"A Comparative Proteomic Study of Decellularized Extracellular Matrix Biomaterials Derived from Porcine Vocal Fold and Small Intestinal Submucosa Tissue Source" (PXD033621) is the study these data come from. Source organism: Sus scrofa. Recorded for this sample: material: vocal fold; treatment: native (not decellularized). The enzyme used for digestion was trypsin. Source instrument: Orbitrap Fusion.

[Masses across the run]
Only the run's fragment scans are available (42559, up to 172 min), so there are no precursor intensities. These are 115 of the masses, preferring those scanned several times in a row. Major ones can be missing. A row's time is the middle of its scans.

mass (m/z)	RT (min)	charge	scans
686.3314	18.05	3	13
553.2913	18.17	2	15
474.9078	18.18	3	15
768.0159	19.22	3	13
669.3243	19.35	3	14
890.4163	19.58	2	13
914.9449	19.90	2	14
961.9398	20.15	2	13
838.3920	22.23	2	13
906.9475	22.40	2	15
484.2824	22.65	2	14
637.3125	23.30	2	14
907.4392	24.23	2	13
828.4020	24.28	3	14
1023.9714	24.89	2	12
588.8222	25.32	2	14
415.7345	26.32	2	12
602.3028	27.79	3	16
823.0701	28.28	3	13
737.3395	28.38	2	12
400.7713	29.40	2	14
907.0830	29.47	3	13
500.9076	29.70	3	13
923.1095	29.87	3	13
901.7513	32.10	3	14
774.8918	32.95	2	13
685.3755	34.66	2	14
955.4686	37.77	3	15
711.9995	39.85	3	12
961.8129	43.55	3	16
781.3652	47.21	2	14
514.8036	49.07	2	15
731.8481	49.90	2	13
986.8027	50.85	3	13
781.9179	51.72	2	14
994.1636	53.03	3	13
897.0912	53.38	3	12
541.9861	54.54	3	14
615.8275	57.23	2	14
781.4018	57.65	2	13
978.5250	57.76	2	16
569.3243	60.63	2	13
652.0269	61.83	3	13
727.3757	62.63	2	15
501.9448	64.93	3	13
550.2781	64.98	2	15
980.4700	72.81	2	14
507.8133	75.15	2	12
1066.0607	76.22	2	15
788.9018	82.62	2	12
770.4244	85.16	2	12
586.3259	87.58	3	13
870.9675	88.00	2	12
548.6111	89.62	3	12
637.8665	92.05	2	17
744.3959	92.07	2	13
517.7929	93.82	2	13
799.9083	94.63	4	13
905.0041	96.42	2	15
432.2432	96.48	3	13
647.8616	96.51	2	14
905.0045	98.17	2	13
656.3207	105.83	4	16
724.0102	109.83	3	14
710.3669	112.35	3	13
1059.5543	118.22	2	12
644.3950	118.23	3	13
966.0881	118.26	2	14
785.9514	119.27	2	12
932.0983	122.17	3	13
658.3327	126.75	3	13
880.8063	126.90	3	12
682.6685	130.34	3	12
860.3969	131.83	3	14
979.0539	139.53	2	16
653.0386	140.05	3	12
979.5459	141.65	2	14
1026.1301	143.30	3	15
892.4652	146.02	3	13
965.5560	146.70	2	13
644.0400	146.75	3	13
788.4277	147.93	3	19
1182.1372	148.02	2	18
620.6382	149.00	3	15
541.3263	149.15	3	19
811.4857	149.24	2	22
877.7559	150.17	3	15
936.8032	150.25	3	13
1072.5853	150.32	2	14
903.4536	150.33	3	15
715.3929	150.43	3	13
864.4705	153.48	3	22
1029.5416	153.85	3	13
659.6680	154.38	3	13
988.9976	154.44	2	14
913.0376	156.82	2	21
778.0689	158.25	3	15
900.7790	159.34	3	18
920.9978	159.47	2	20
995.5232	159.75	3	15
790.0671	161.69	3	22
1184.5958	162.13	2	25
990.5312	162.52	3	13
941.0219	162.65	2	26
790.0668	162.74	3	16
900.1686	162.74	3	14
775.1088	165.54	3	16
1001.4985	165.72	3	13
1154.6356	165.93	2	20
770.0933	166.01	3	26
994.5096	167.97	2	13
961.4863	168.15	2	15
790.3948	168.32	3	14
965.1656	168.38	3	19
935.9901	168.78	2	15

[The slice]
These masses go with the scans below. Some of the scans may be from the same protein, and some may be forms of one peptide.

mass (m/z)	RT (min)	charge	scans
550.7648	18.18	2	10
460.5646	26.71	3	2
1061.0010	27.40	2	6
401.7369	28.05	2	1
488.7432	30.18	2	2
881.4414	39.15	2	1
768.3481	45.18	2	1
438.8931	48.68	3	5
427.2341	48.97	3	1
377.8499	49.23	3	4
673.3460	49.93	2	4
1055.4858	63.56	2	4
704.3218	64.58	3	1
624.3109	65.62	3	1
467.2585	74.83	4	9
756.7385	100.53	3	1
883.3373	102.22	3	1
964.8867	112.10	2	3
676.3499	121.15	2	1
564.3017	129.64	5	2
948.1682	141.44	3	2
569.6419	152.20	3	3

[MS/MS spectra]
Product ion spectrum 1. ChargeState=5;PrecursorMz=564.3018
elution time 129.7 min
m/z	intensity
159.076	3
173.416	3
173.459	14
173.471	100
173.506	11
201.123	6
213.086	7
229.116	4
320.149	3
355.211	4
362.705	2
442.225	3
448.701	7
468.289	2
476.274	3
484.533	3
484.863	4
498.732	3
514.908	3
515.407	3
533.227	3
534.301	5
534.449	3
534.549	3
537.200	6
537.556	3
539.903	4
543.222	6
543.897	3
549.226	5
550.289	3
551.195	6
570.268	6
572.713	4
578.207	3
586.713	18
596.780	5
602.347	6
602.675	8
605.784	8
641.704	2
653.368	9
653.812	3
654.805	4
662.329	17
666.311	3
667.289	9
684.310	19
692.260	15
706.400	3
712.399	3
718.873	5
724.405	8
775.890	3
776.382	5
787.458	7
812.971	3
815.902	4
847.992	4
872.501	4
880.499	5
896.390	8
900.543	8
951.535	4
ID: LGHDFNPDVQAAFQKVVAGVANALAHK
Chance of being right: 0.90
Source protein: Hemoglobin subunit beta (HBB, P02067) (or a close relative)
Ion assignments:
355.211,y3
468.289,y4
653.368,y6
724.405,y7
362.705,y7++
880.499,y9
951.535,y10
476.274,y10++
847.992,y17++
570.268,b5
684.310,b6
896.390,b8
448.701,b8++
666.311,b6-H2O
667.289,b6-NH3

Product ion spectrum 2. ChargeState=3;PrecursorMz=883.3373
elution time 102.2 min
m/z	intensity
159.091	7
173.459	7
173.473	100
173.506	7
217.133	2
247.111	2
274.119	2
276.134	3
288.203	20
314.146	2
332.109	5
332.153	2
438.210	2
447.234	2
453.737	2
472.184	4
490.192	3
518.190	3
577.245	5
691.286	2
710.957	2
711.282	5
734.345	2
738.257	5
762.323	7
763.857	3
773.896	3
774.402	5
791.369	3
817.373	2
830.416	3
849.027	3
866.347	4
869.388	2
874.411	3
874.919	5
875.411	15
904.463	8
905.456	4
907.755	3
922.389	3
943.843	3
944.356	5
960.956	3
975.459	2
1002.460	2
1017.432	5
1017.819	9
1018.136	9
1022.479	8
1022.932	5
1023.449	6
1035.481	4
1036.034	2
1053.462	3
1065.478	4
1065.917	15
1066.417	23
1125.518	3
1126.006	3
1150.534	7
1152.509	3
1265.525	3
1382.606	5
ID: ESDWPFC[Carboxymethyl]SDEDWNIKC[Carboxymethyl]PSGC[Carboxymethyl]R
Chance of being right: 0.90
Source protein: Fibrinogen alpha chain (A0A8D1JIP8)
Ion assignments:
577.245,y5
738.257,y6
866.347,y7
943.843,y15++
1065.917,y17++
332.109,b3
518.190,b4
762.323,b6
490.192,a4
159.091,imm(W)
1066.417,y17++ iso1

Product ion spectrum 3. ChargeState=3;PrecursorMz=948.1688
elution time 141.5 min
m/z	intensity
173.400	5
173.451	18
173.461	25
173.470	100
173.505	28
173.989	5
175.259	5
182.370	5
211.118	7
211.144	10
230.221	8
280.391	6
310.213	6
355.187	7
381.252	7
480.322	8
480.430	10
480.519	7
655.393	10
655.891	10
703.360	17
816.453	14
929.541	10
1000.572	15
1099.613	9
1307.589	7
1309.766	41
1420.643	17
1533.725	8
ID: LLNQLQYC[Carboxymethyl]EEAGIPLVAIIGEQELK
Chance of being right: 0.90
Source protein: Histidine--tRNA ligase, cytoplasmic (HARS1, A0A8W4F9L4)
Ion assignments:
703.360,y6
816.453,y7
929.541,y8
1000.572,y9
1309.766,y12
655.393,y12++
1420.643,b12
1533.725,b13
310.213,int PLV
381.252,int GIPL
655.891,y12++ iso1

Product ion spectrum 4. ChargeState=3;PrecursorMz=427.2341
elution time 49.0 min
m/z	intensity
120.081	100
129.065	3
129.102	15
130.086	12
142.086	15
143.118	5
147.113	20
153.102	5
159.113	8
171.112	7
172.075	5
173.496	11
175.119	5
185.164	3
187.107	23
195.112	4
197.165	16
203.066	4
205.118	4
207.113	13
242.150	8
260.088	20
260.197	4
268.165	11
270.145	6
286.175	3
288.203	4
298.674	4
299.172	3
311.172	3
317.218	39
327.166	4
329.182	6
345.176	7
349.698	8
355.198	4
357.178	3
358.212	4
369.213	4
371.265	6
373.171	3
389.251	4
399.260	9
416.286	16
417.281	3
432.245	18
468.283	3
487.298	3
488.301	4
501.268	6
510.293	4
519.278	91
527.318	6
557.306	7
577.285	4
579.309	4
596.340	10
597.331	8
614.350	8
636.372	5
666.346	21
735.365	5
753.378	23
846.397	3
ID: K[Carboxymethyl]VLQSFSDGLK
Chance of being right: 0.75
Source protein: Hemoglobin subunit beta (HBB, P02067) (or a close relative), if the peptide is right
Ion assignments:
147.113,y1
260.197,y2
317.218,y3
159.113,y3++
432.245,y4
519.278,y5
666.346,y6
753.378,y7
286.175,b2
399.260,b3
527.318,b4
614.350,b5
129.102,y1-H2O
130.086,y1-NH3
501.268,y5-H2O
735.365,y7-H2O
268.165,b2-H2O
510.293,b4-NH3
596.340,b5-H2O
298.674,b5-H2O++
371.265,a3
143.118,int GL-CO
171.112,int GL
203.066,int SD
242.150,int LQ
260.088,int SDG
311.172,int LQS-H2O
329.182,int LQS
373.171,int SDGL
120.081,imm(F)

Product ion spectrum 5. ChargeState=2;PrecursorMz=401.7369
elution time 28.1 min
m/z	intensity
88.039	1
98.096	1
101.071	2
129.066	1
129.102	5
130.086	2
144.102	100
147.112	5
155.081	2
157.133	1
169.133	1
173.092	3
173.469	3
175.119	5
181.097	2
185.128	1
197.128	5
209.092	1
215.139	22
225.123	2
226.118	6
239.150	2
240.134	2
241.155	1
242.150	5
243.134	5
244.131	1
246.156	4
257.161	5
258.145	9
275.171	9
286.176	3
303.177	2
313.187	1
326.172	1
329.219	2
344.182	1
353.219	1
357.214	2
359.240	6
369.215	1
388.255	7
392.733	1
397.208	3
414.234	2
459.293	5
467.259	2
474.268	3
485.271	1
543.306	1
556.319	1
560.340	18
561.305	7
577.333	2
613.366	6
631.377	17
ID: TAELLAGK
Chance of being right: 0.65
Source protein: Dynein axonemal heavy chain 3 (A0A8D0ZQ84), if the peptide is right
Ion assignments:
147.112,y1
275.171,y3
388.255,y4
173.092,b2
129.102,y1-H2O
130.086,y1-NH3
257.161,y3-H2O
258.145,y3-NH3
613.366,y6-NH3
155.081,b2-H2O
397.208,b4-H2O
392.733,precursor-H2O++

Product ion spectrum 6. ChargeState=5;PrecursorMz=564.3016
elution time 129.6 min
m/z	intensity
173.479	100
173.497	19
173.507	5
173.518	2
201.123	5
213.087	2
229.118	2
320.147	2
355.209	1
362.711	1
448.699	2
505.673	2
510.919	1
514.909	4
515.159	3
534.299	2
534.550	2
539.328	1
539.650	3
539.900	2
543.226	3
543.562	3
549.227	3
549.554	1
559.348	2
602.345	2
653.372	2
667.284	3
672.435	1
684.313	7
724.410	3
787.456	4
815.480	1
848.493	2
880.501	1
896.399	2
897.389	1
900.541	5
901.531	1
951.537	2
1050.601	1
Same precursor as scan 1 and at about the same time. Shared peaks include scan 1's b8, b8++, y3, y6, y7, y7++, y9 and y10.
ID: LGHDFNPDVQAAFQKVVAGVANALAHK
Chance of being right: 0.90
Source protein: Hemoglobin subunit beta (HBB, P02067) (or a close relative)
Ion assignments:
355.209,y3
539.328,y5
653.372,y6
724.410,y7
362.711,y7++
880.501,y9
951.537,y10
1050.601,y11
684.313,b6
896.399,b8
448.699,b8++
667.284,b6-NH3
Likely also present: DLLDLLVEAK, charge 2, m/z 564.83; its peaks: b2 229.118, y5 559.348, y6 672.435, y7 787.456, y8 900.541

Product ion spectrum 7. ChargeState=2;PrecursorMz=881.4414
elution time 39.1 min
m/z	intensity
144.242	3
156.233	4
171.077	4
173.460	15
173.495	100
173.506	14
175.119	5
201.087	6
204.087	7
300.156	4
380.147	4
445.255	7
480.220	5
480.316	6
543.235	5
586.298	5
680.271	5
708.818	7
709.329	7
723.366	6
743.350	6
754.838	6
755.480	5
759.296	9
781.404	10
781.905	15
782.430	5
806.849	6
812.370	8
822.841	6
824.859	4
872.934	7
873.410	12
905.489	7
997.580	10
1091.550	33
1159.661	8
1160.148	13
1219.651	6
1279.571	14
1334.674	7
ID: AEVQDKGEFLAEGGGVR
Chance of being right: 0.99
Source protein: Fibrinogen alpha chain (A0A8D1JIP8)
Ion assignments:
175.119,y1
445.255,y5
905.489,y9
1091.550,y11
1219.651,y12
1334.674,y13
781.404,y15++
201.087,b2
300.156,b3
543.235,b5
723.366,y14-NH3++
872.934,precursor-NH3++
781.905,y15++ iso1

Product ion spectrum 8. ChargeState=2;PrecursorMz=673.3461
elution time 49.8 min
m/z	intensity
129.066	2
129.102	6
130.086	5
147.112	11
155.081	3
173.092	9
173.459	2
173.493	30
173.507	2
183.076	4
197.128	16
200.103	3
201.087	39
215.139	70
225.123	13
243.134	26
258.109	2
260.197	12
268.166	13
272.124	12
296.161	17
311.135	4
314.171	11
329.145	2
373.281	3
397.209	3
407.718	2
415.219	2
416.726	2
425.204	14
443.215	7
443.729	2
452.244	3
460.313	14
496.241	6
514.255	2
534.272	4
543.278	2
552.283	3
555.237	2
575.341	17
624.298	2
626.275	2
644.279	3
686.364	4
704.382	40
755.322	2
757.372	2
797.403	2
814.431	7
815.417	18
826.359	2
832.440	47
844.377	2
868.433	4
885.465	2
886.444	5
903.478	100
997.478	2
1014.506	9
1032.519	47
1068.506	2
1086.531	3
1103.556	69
ID: ELAEAQEDSILK
Chance of being right: 0.99
Source protein: ATP synthase F(0) complex subunit e, mitochondrial (ATP5ME, Q9MYT8)
Ion assignments:
147.112,y1
260.197,y2
373.281,y3
460.313,y4
575.341,y5
704.382,y6
832.440,y7
416.726,y7++
903.478,y8
452.244,y8++
1032.519,y9
1103.556,y10
552.283,y10++
243.134,b2
314.171,b3
443.215,b4
514.255,b5
129.102,y1-H2O
130.086,y1-NH3
814.431,y7-H2O
815.417,y7-NH3
407.718,y7-H2O++
885.465,y8-H2O
886.444,y8-NH3
443.729,y8-NH3++
1014.506,y9-H2O
1086.531,y10-NH3
543.278,y10-H2O++
225.123,b2-H2O
296.161,b3-H2O
425.204,b4-H2O
496.241,b5-H2O
624.298,b6-H2O
215.139,a2
415.219,a4
173.092,int AE-CO
183.076,int AE-H2O
200.103,int AQ
201.087,int AE
258.109,int QE
272.124,int AEA
311.135,int EAQ-H2O
329.145,int EAQ

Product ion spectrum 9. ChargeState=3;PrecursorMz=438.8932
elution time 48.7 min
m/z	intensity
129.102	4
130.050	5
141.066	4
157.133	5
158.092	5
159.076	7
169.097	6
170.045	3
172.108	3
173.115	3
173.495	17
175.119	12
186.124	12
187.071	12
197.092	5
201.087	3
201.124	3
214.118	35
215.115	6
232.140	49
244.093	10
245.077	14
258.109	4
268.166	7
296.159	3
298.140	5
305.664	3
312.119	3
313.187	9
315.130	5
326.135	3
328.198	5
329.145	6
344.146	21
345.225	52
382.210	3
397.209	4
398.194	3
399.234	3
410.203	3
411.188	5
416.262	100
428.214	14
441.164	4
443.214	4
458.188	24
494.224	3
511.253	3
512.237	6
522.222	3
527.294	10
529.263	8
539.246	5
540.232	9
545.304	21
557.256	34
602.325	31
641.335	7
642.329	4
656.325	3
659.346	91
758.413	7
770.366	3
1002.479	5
ID: VNVDEVGGEALGR
Chance of being right: 0.99
Source protein: Hemoglobin subunit beta (HBB, P02067) (or a close relative)
Ion assignments:
175.119,y1
232.140,y2
345.225,y3
173.115,y3++
416.262,y4
545.304,y5
602.325,y6
659.346,y7
758.413,y8
1002.479,y10
214.118,b2
313.187,b3
428.214,b4
557.256,b5
656.325,b6
770.366,b8
158.092,y1-NH3
215.115,y2-NH3
328.198,y3-NH3
399.234,y4-NH3
527.294,y5-H2O
641.335,y7-H2O
197.092,b2-NH3
296.159,b3-NH3
410.203,b4-H2O
411.188,b4-NH3
539.246,b5-H2O
540.232,b5-NH3
186.124,a2
529.263,a5
159.076,int GE-CO
187.071,int GE
201.087,int EA
244.093,int GGE
245.077,int DE
258.109,int GEA
315.130,int GGEA
326.135,int VDE-H2O
329.145,int NVD
344.146,int VDE
443.214,int VDEV
458.188,int NVDE

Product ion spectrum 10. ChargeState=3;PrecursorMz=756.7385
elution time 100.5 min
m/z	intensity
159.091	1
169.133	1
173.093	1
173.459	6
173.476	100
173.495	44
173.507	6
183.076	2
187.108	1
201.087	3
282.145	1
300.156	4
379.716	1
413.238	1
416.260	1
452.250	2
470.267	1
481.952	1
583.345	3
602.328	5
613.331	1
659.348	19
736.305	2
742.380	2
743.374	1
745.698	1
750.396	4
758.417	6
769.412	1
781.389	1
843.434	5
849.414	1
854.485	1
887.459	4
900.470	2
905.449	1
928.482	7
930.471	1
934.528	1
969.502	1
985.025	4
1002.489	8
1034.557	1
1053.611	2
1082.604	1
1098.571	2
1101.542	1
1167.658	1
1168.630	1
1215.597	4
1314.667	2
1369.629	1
Compared with scan 9, this peptide measures about 953.54 Da heavier. The peaks in common include that scan's y4, y6, y7, y8 and y10. Shifted by that mass: that scan's b2 to 1167.658 (b11 here).
ID: EAVLGLWGKVNVDEVGGEALGR
Chance of being right: 0.99
Source protein: Hemoglobin subunit beta (HBB, P02067) (or a close relative)
Ion assignments:
416.260,y4
602.328,y6
659.348,y7
758.417,y8
379.716,y8++
887.459,y9
1002.489,y10
1101.542,y11
1215.597,y12
1314.667,y13
750.396,y15++
843.434,y16++
928.482,y18++
985.025,y19++
1034.557,y20++
201.087,b2
300.156,b3
413.238,b4
470.267,b5
583.345,b6
769.412,b7
1053.611,b10
1167.658,b11
183.076,b2-H2O
282.145,b3-H2O
452.250,b5-H2O
173.093,a2
159.091,imm(W)

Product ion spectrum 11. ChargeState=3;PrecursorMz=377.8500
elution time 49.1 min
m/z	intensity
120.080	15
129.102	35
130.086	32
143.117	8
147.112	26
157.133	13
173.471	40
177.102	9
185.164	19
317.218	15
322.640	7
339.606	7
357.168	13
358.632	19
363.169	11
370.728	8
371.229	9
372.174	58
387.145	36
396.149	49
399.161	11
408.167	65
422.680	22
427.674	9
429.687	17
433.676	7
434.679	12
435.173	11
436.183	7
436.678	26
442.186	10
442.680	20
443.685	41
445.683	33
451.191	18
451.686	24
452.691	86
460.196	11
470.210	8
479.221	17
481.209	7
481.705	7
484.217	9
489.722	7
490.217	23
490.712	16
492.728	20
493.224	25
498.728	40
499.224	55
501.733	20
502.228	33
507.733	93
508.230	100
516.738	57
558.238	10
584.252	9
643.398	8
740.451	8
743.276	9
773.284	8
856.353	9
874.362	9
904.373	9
ID: VLQSFSDGLK with a calcium ion in place of two protons (+37.947 Da) (unlocalised)
Chance of being right: 0.40
Source protein: Hemoglobin subunit beta (HBB, P02067) (or a close relative), if the peptide is right
Ion assignments:
147.112,y1
317.218,y3
460.196,y8++
516.738,y9++
129.102,y1-H2O
130.086,y1-NH3
451.191,y8-H2O++
451.686,y8-NH3++
507.733,y9-H2O++
508.230,y9-NH3++
185.164,a2
372.174,precursor-NH3+++
363.169,int QSF
120.080,imm(F)

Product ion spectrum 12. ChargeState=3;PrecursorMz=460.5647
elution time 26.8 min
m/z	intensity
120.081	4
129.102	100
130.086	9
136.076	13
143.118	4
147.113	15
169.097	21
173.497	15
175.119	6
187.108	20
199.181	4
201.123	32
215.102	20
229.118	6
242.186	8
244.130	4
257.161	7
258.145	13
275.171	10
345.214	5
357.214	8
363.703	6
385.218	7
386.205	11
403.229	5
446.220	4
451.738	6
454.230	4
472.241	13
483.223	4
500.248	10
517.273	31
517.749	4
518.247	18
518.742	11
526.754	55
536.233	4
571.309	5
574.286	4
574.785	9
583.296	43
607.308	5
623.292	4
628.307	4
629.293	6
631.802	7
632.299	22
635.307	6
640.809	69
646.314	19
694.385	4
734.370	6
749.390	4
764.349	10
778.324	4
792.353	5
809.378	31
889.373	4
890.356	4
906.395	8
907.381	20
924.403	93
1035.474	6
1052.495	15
ID: VDLKDYENQQK
Chance of being right: 0.99
Source protein: Fibrinogen alpha chain (A0A8D1JIP8)
Ion assignments:
147.113,y1
275.171,y2
403.229,y3
517.273,y4
646.314,y5
809.378,y6
924.403,y7
1052.495,y8
526.754,y8++
583.296,y9++
640.809,y10++
215.102,b2
571.309,b5
734.370,b6
129.102,y1-H2O
130.086,y1-NH3
257.161,y2-H2O
258.145,y2-NH3
385.218,y3-H2O
386.205,y3-NH3
500.248,y4-NH3
628.307,y5-H2O
629.293,y5-NH3
792.353,y6-NH3
906.395,y7-H2O
907.381,y7-NH3
1035.474,y8-NH3
517.749,y8-H2O++
574.286,y9-H2O++
574.785,y9-NH3++
631.802,y10-H2O++
632.299,y10-NH3++
187.108,a2
201.123,int DL-CO
229.118,int DL
242.186,int LK
244.130,int KD
357.214,int DLK
472.241,int DLKD
536.233,int KDYE
136.076,imm(Y)

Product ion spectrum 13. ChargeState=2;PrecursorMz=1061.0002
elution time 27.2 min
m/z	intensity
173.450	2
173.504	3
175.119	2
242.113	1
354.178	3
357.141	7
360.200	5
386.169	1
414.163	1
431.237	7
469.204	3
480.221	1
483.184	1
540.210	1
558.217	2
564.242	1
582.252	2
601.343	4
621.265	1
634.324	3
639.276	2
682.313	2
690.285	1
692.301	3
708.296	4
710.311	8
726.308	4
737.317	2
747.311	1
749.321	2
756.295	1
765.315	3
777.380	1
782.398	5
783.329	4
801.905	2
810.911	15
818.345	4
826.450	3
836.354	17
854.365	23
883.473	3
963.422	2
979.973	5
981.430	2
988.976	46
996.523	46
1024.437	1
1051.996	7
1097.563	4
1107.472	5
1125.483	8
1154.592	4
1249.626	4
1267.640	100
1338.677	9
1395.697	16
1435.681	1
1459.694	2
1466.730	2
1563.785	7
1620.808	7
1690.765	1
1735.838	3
ID: none found

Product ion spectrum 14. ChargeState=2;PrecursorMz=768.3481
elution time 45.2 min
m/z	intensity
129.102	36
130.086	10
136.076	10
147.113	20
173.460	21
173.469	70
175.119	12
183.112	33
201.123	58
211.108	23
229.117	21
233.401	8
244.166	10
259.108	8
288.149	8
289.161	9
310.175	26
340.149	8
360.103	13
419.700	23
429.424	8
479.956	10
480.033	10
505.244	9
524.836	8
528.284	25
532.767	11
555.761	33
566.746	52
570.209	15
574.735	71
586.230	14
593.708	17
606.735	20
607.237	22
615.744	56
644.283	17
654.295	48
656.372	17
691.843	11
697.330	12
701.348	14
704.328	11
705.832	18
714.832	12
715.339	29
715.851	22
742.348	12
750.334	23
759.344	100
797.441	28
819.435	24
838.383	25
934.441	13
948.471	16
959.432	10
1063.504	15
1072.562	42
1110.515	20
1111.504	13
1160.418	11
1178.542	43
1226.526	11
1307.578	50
ID: EVEDDEYKAFYK
Chance of being right: 0.99
Source protein: Endoplasmin (HSP90B1, Q29092)
Ion assignments:
147.113,y1
310.175,y2
528.284,y4
656.372,y5
819.435,y6
948.471,y7
1063.504,y8
1178.542,y9
1307.578,y10
654.295,y10++
229.117,b2
1226.526,b10
129.102,y1-H2O
130.086,y1-NH3
211.108,b2-H2O
340.149,b3-H2O
570.209,b5-H2O
201.123,a2
759.344,precursor-H2O++
360.103,int EDD
136.076,imm(Y)

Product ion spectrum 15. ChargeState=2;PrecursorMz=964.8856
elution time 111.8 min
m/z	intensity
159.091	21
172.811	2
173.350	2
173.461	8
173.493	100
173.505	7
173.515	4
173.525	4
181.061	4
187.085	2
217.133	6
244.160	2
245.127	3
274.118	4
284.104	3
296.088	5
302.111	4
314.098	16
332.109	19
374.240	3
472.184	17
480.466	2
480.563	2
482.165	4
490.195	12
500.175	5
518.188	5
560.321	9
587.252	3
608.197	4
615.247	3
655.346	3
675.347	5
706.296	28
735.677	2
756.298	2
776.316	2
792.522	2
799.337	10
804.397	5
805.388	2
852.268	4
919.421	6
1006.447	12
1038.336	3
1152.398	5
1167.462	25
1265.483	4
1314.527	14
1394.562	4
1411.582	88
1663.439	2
Relative to scan 2, the neutral mass is about 719.23 Da lighter. The peaks in common include scan 2's b3 and b4. Moved by the same mass, divided by the ion's charge: scan 2's y17++ to 706.296 (y11++ here).
ID: ESDWPFC[Carboxymethyl]SDEDWNIK
Chance of being right: 0.99
Source protein: Fibrinogen alpha chain (A0A8D1JIP8)
Ion assignments:
374.240,y3
560.321,y4
675.347,y5
804.397,y6
919.421,y7
1006.447,y8
1167.462,y9
1314.527,y10
1411.582,y11
706.296,y11++
799.337,y12++
332.109,b3
518.188,b4
615.247,b5
1394.562,y11-NH3
314.098,b3-H2O
500.175,b4-H2O
490.195,a4
217.133,int PF-CO
245.127,int PF
274.118,int DW-CO
302.111,int DW
159.091,imm(W)

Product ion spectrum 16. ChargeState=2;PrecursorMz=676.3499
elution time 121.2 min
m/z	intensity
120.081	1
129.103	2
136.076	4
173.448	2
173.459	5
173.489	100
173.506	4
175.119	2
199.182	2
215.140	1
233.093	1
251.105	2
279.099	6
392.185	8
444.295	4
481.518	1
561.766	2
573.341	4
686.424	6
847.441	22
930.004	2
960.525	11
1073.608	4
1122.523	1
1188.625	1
ID: YDLLC[Carboxymethyl]LEGLVR
Chance of being right: 0.99
Source protein: Phenylalanine--tRNA ligase beta subunit (FARSB, A0A8D0RCC4)
Ion assignments:
175.119,y1
444.295,y4
573.341,y5
686.424,y6
847.441,y7
960.525,y8
1073.608,y9
279.099,b2
392.185,b3
251.105,a2
136.076,imm(Y)

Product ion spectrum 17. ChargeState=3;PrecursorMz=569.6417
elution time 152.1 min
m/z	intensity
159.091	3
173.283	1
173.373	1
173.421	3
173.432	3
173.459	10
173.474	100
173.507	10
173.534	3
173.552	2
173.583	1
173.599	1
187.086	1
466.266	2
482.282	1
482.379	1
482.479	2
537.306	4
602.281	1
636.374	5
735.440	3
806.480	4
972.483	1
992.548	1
ID: ASTNEVLWAVVAAFTK
Chance of being right: 0.90
Source protein: Golgi phosphoprotein 3 (GOLPH3, M3V855)
Ion assignments:
466.266,y4
537.306,y5
636.374,y6
735.440,y7
806.480,y8
602.281,b6
972.483,b9
159.091,imm(W)

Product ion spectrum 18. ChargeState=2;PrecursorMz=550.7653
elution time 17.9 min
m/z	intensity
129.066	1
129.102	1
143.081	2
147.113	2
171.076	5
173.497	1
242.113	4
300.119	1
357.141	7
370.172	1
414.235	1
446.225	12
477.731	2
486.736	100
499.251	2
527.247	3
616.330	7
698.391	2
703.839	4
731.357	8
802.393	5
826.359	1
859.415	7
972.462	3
ID: QPHPGGDHAGK
Chance of being right: 0.90
Source protein: Dihydropteridine reductase (A0A8D1LGS3)
Ion assignments:
147.113,y1
972.462,y10
486.736,y10++
826.359,b8
129.102,y1-H2O
477.731,y10-H2O++
129.066,int AG

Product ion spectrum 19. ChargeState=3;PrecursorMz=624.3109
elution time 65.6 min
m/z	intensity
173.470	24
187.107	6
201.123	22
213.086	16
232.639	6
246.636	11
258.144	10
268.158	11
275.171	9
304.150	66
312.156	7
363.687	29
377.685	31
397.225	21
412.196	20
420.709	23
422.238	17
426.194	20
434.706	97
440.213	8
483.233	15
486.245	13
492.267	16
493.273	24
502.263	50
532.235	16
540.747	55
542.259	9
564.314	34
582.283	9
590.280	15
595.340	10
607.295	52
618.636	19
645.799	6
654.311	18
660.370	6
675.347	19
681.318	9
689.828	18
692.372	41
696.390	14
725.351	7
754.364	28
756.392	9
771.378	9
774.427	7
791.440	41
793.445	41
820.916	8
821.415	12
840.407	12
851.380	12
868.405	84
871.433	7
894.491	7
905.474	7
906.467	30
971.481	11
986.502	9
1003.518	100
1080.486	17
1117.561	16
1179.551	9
ID: [Formyl]-RLGHDFNPDVQAAFQK
Chance of being right: 0.65
Source protein: Hemoglobin subunit beta (HBB, P02067) (or a close relative), if the peptide is right
Ion assignments:
275.171,y2
422.238,y3
493.273,y4
564.314,y5
692.372,y6
791.440,y7
906.467,y8
1003.518,y9
502.263,y9++
1117.561,y10
492.267,b4
246.636,b4++
607.295,b5
304.150,b5++
754.364,b6
377.685,b6++
868.405,b7
434.706,b7++
483.233,b8++
1080.486,b9
540.747,b9++
1179.551,b10
590.280,b10++
654.311,b11++
689.828,b12++
725.351,b13++
258.144,y2-NH3
675.347,y6-NH3
986.502,y9-NH3
851.380,b7-NH3
426.194,b7-NH3++
532.235,b9-NH3++
645.799,b11-NH3++
681.318,b12-NH3++
840.407,a7
618.636,precursor-NH3+++
213.086,int PD
312.156,int PDV
440.213,int PDVQ
582.283,int PDVQAA

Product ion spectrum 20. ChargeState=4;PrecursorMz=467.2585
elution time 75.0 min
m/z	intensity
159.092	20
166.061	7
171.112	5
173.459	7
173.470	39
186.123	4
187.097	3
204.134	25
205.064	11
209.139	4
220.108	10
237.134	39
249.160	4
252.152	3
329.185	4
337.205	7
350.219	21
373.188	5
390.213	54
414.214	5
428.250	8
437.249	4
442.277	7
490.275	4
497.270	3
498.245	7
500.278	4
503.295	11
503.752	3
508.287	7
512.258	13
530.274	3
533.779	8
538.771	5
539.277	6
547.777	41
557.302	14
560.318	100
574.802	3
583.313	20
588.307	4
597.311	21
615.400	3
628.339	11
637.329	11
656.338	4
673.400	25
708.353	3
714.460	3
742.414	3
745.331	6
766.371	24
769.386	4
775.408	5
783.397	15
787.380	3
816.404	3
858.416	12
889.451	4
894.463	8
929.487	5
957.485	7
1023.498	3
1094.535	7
ID: VHLSAEEKEAVLGLWGK
Chance of being right: 0.99
Source protein: Hemoglobin subunit beta (HBB, P02067) (or a close relative)
Ion assignments:
204.134,y2
390.213,y3
503.295,y4
252.152,y4++
560.318,y5
673.400,y6
337.205,y6++
237.134,b2
350.219,b3
437.249,b4
508.287,b5
637.329,b6
766.371,b7
894.463,b8
1023.498,b9
512.258,b9++
1094.535,b10
547.777,b10++
597.311,b11++
186.123,y2-H2O
373.188,y3-NH3
187.097,y3-NH3++
490.275,b5-H2O
538.771,b10-H2O++
588.307,b11-H2O++
209.139,a2
171.112,int AV
414.214,int GLWG
428.250,int KEAV
159.092,imm(W)

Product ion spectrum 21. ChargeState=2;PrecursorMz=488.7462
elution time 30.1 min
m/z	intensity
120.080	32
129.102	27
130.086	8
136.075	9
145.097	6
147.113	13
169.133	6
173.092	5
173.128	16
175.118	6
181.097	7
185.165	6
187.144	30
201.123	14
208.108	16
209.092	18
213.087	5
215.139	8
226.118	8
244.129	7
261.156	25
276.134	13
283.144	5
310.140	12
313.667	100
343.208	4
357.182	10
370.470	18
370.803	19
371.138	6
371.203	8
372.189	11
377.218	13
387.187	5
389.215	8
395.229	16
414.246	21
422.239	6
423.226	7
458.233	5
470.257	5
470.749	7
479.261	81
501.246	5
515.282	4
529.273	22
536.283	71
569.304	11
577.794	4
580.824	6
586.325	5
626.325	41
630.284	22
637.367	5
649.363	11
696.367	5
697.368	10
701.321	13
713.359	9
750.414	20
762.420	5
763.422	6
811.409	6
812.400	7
ID: KFDGAEGPR
Chance of being right: 0.90
Source protein: La ribonucleoprotein 1, translational regulator (A0A4X1TWF5)
Ion assignments:
175.118,y1
458.233,y4
529.273,y5
701.321,y7
501.246,b5-H2O
630.284,b6-H2O
120.080,imm(F)

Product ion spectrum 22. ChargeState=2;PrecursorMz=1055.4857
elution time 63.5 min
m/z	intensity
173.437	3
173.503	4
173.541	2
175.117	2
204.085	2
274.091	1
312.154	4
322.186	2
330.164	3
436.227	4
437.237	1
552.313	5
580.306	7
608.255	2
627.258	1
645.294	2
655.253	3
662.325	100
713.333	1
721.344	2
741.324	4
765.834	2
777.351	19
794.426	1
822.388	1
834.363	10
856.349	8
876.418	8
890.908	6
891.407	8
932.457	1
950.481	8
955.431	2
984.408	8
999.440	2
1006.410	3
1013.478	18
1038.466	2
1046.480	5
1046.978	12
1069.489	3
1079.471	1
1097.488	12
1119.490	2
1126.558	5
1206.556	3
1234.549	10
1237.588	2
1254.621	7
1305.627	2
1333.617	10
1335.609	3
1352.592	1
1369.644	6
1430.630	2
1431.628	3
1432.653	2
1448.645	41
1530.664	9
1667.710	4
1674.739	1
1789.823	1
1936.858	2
ID: LSELHC[Carboxymethyl]DQLHVDPENFR
Chance of being right: 0.99
Source protein: Hemoglobin subunit beta (HBB, P02067) (or a close relative)
Ion assignments:
175.117,y1
322.186,y2
436.227,y3
662.325,y5
777.351,y6
876.418,y7
1013.478,y8
1126.558,y9
1254.621,y10
1369.644,y11
1530.664,y12
765.834,y12++
1667.710,y13
834.363,y13++
890.908,y14++
955.431,y15++
330.164,b3
580.306,b5
741.324,b6
856.349,b7
984.408,b8
1097.488,b9
1234.549,b10
1333.617,b11
1448.645,b12
1674.739,b14
645.294,y5-NH3
1237.588,y10-NH3
312.154,b3-H2O
1079.471,b9-H2O
1430.630,b12-H2O
1431.628,b12-NH3
552.313,a5
1069.489,a9
1206.556,a10
1305.627,a11
1046.480,precursor-H2O++
1046.978,precursor-NH3++
891.407,y14++ iso1

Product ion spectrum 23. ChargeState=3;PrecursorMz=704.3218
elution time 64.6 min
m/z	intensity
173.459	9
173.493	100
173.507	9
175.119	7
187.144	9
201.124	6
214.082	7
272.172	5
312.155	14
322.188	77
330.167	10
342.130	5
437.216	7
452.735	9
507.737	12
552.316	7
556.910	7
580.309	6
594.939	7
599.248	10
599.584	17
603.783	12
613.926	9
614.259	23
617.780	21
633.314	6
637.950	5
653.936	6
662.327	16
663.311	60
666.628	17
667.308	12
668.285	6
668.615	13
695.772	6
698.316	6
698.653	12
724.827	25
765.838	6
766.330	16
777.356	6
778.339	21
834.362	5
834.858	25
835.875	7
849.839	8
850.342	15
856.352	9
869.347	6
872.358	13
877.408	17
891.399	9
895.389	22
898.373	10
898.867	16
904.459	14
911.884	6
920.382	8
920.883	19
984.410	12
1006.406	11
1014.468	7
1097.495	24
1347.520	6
Compared with scan 22, this peptide measures about 0.99 Da heavier. Recurring here: that scan's b3, b5, b7, b8, b9, y1 and y2. Shifted by that mass: scan 22's y3 to 437.216, y5 to 663.311, y6 to 778.339, y7 to 877.408, y8 to 1014.468.
ID: LSELHC[Carboxymethyl]DQLHVDPEN[Deamidated]FR
Chance of being right: 0.99
Source protein: Hemoglobin subunit beta (HBB, P02067) (or a close relative)
Ion assignments:
175.119,y1
322.188,y2
437.216,y3
663.311,y5
778.339,y6
877.408,y7
1014.468,y8
507.737,y8++
766.330,y12++
834.858,y13++
891.399,y14++
666.628,y16+++
201.124,b2
330.167,b3
580.309,b5
856.352,b7
984.410,b8
1097.495,b9
617.780,b10++
724.827,b12++
895.389,b15++
312.155,b3-H2O
552.316,a5
698.316,precursor-H2O+++
698.653,precursor-NH3+++
342.130,int DPE

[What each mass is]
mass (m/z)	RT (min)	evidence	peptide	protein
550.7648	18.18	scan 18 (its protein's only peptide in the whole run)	QPHPGGDHAGK	Dihydropteridine reductase (A0A8D1LGS3) (rests on one peptide)
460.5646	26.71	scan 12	VDLKDYENQQK	Fibrinogen alpha chain (A0A8D1JIP8)
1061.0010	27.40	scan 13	unknown	-
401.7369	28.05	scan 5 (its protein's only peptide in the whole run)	TAELLAGK (uncertain)	Dynein axonemal heavy chain 3 (A0A8D0ZQ84), if the peptide is right (rests on one peptide)
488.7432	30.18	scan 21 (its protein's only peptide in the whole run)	KFDGAEGPR	La ribonucleoprotein 1, translational regulator (A0A4X1TWF5) (rests on one peptide)
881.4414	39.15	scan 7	AEVQDKGEFLAEGGGVR	Fibrinogen alpha chain (A0A8D1JIP8)
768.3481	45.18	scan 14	EVEDDEYKAFYK	HSP90B1
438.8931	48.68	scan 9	VNVDEVGGEALGR	HBB (or a close relative)
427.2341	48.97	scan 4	K[Carboxymethyl]VLQSFSDGLK (uncertain)	HBB (or a close relative), if the peptide is right
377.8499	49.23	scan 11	VLQSFSDGLK, carrying a calcium ion in place of two protons (+37.947 Da) at an undetermined site (only a guess)	HBB (or a close relative), if the peptide is right
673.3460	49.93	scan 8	ELAEAQEDSILK	ATP5ME
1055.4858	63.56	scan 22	LSELHC[Carboxymethyl]DQLHVDPENFR	HBB (or a close relative)
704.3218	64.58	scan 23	LSELHC[Carboxymethyl]DQLHVDPEN[Deamidated]FR	HBB (or a close relative)
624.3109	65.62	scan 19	[Formyl]-RLGHDFNPDVQAAFQK (uncertain)	HBB (or a close relative), if the peptide is right
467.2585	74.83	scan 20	VHLSAEEKEAVLGLWGK	HBB (or a close relative)
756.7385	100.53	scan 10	EAVLGLWGKVNVDEVGGEALGR	HBB (or a close relative)
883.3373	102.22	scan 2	ESDWPFC[Carboxymethyl]SDEDWNIKC[Carboxymethyl]PSGC[Carboxymethyl]R	Fibrinogen alpha chain (A0A8D1JIP8)
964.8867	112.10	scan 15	ESDWPFC[Carboxymethyl]SDEDWNIK	Fibrinogen alpha chain (A0A8D1JIP8)
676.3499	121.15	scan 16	YDLLC[Carboxymethyl]LEGLVR	FARSB
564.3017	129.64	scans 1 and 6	LGHDFNPDVQAAFQKVVAGVANALAHK	HBB (or a close relative)
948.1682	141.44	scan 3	LLNQLQYC[Carboxymethyl]EEAGIPLVAIIGEQELK	HARS1
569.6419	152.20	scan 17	ASTNEVLWAVVAAFTK	GOLPH3

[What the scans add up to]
- Scans 1, 6, 9, 10, 20, 22 and 23: 5 peptides of Hemoglobin subunit beta (HBB, P02067). These scans cover residues 2-31, 89-105 and 119-145 of its 147 residues. 1 of the peptides could also come from a close relative. Scans 4, 11 and 19 may belong here too.
- Scans 2, 7, 12 and 15: 4 peptides of Fibrinogen alpha chain (A0A8D1JIP8). These scans cover residues 20-36, 50-70 and 193-203 of its 923 residues.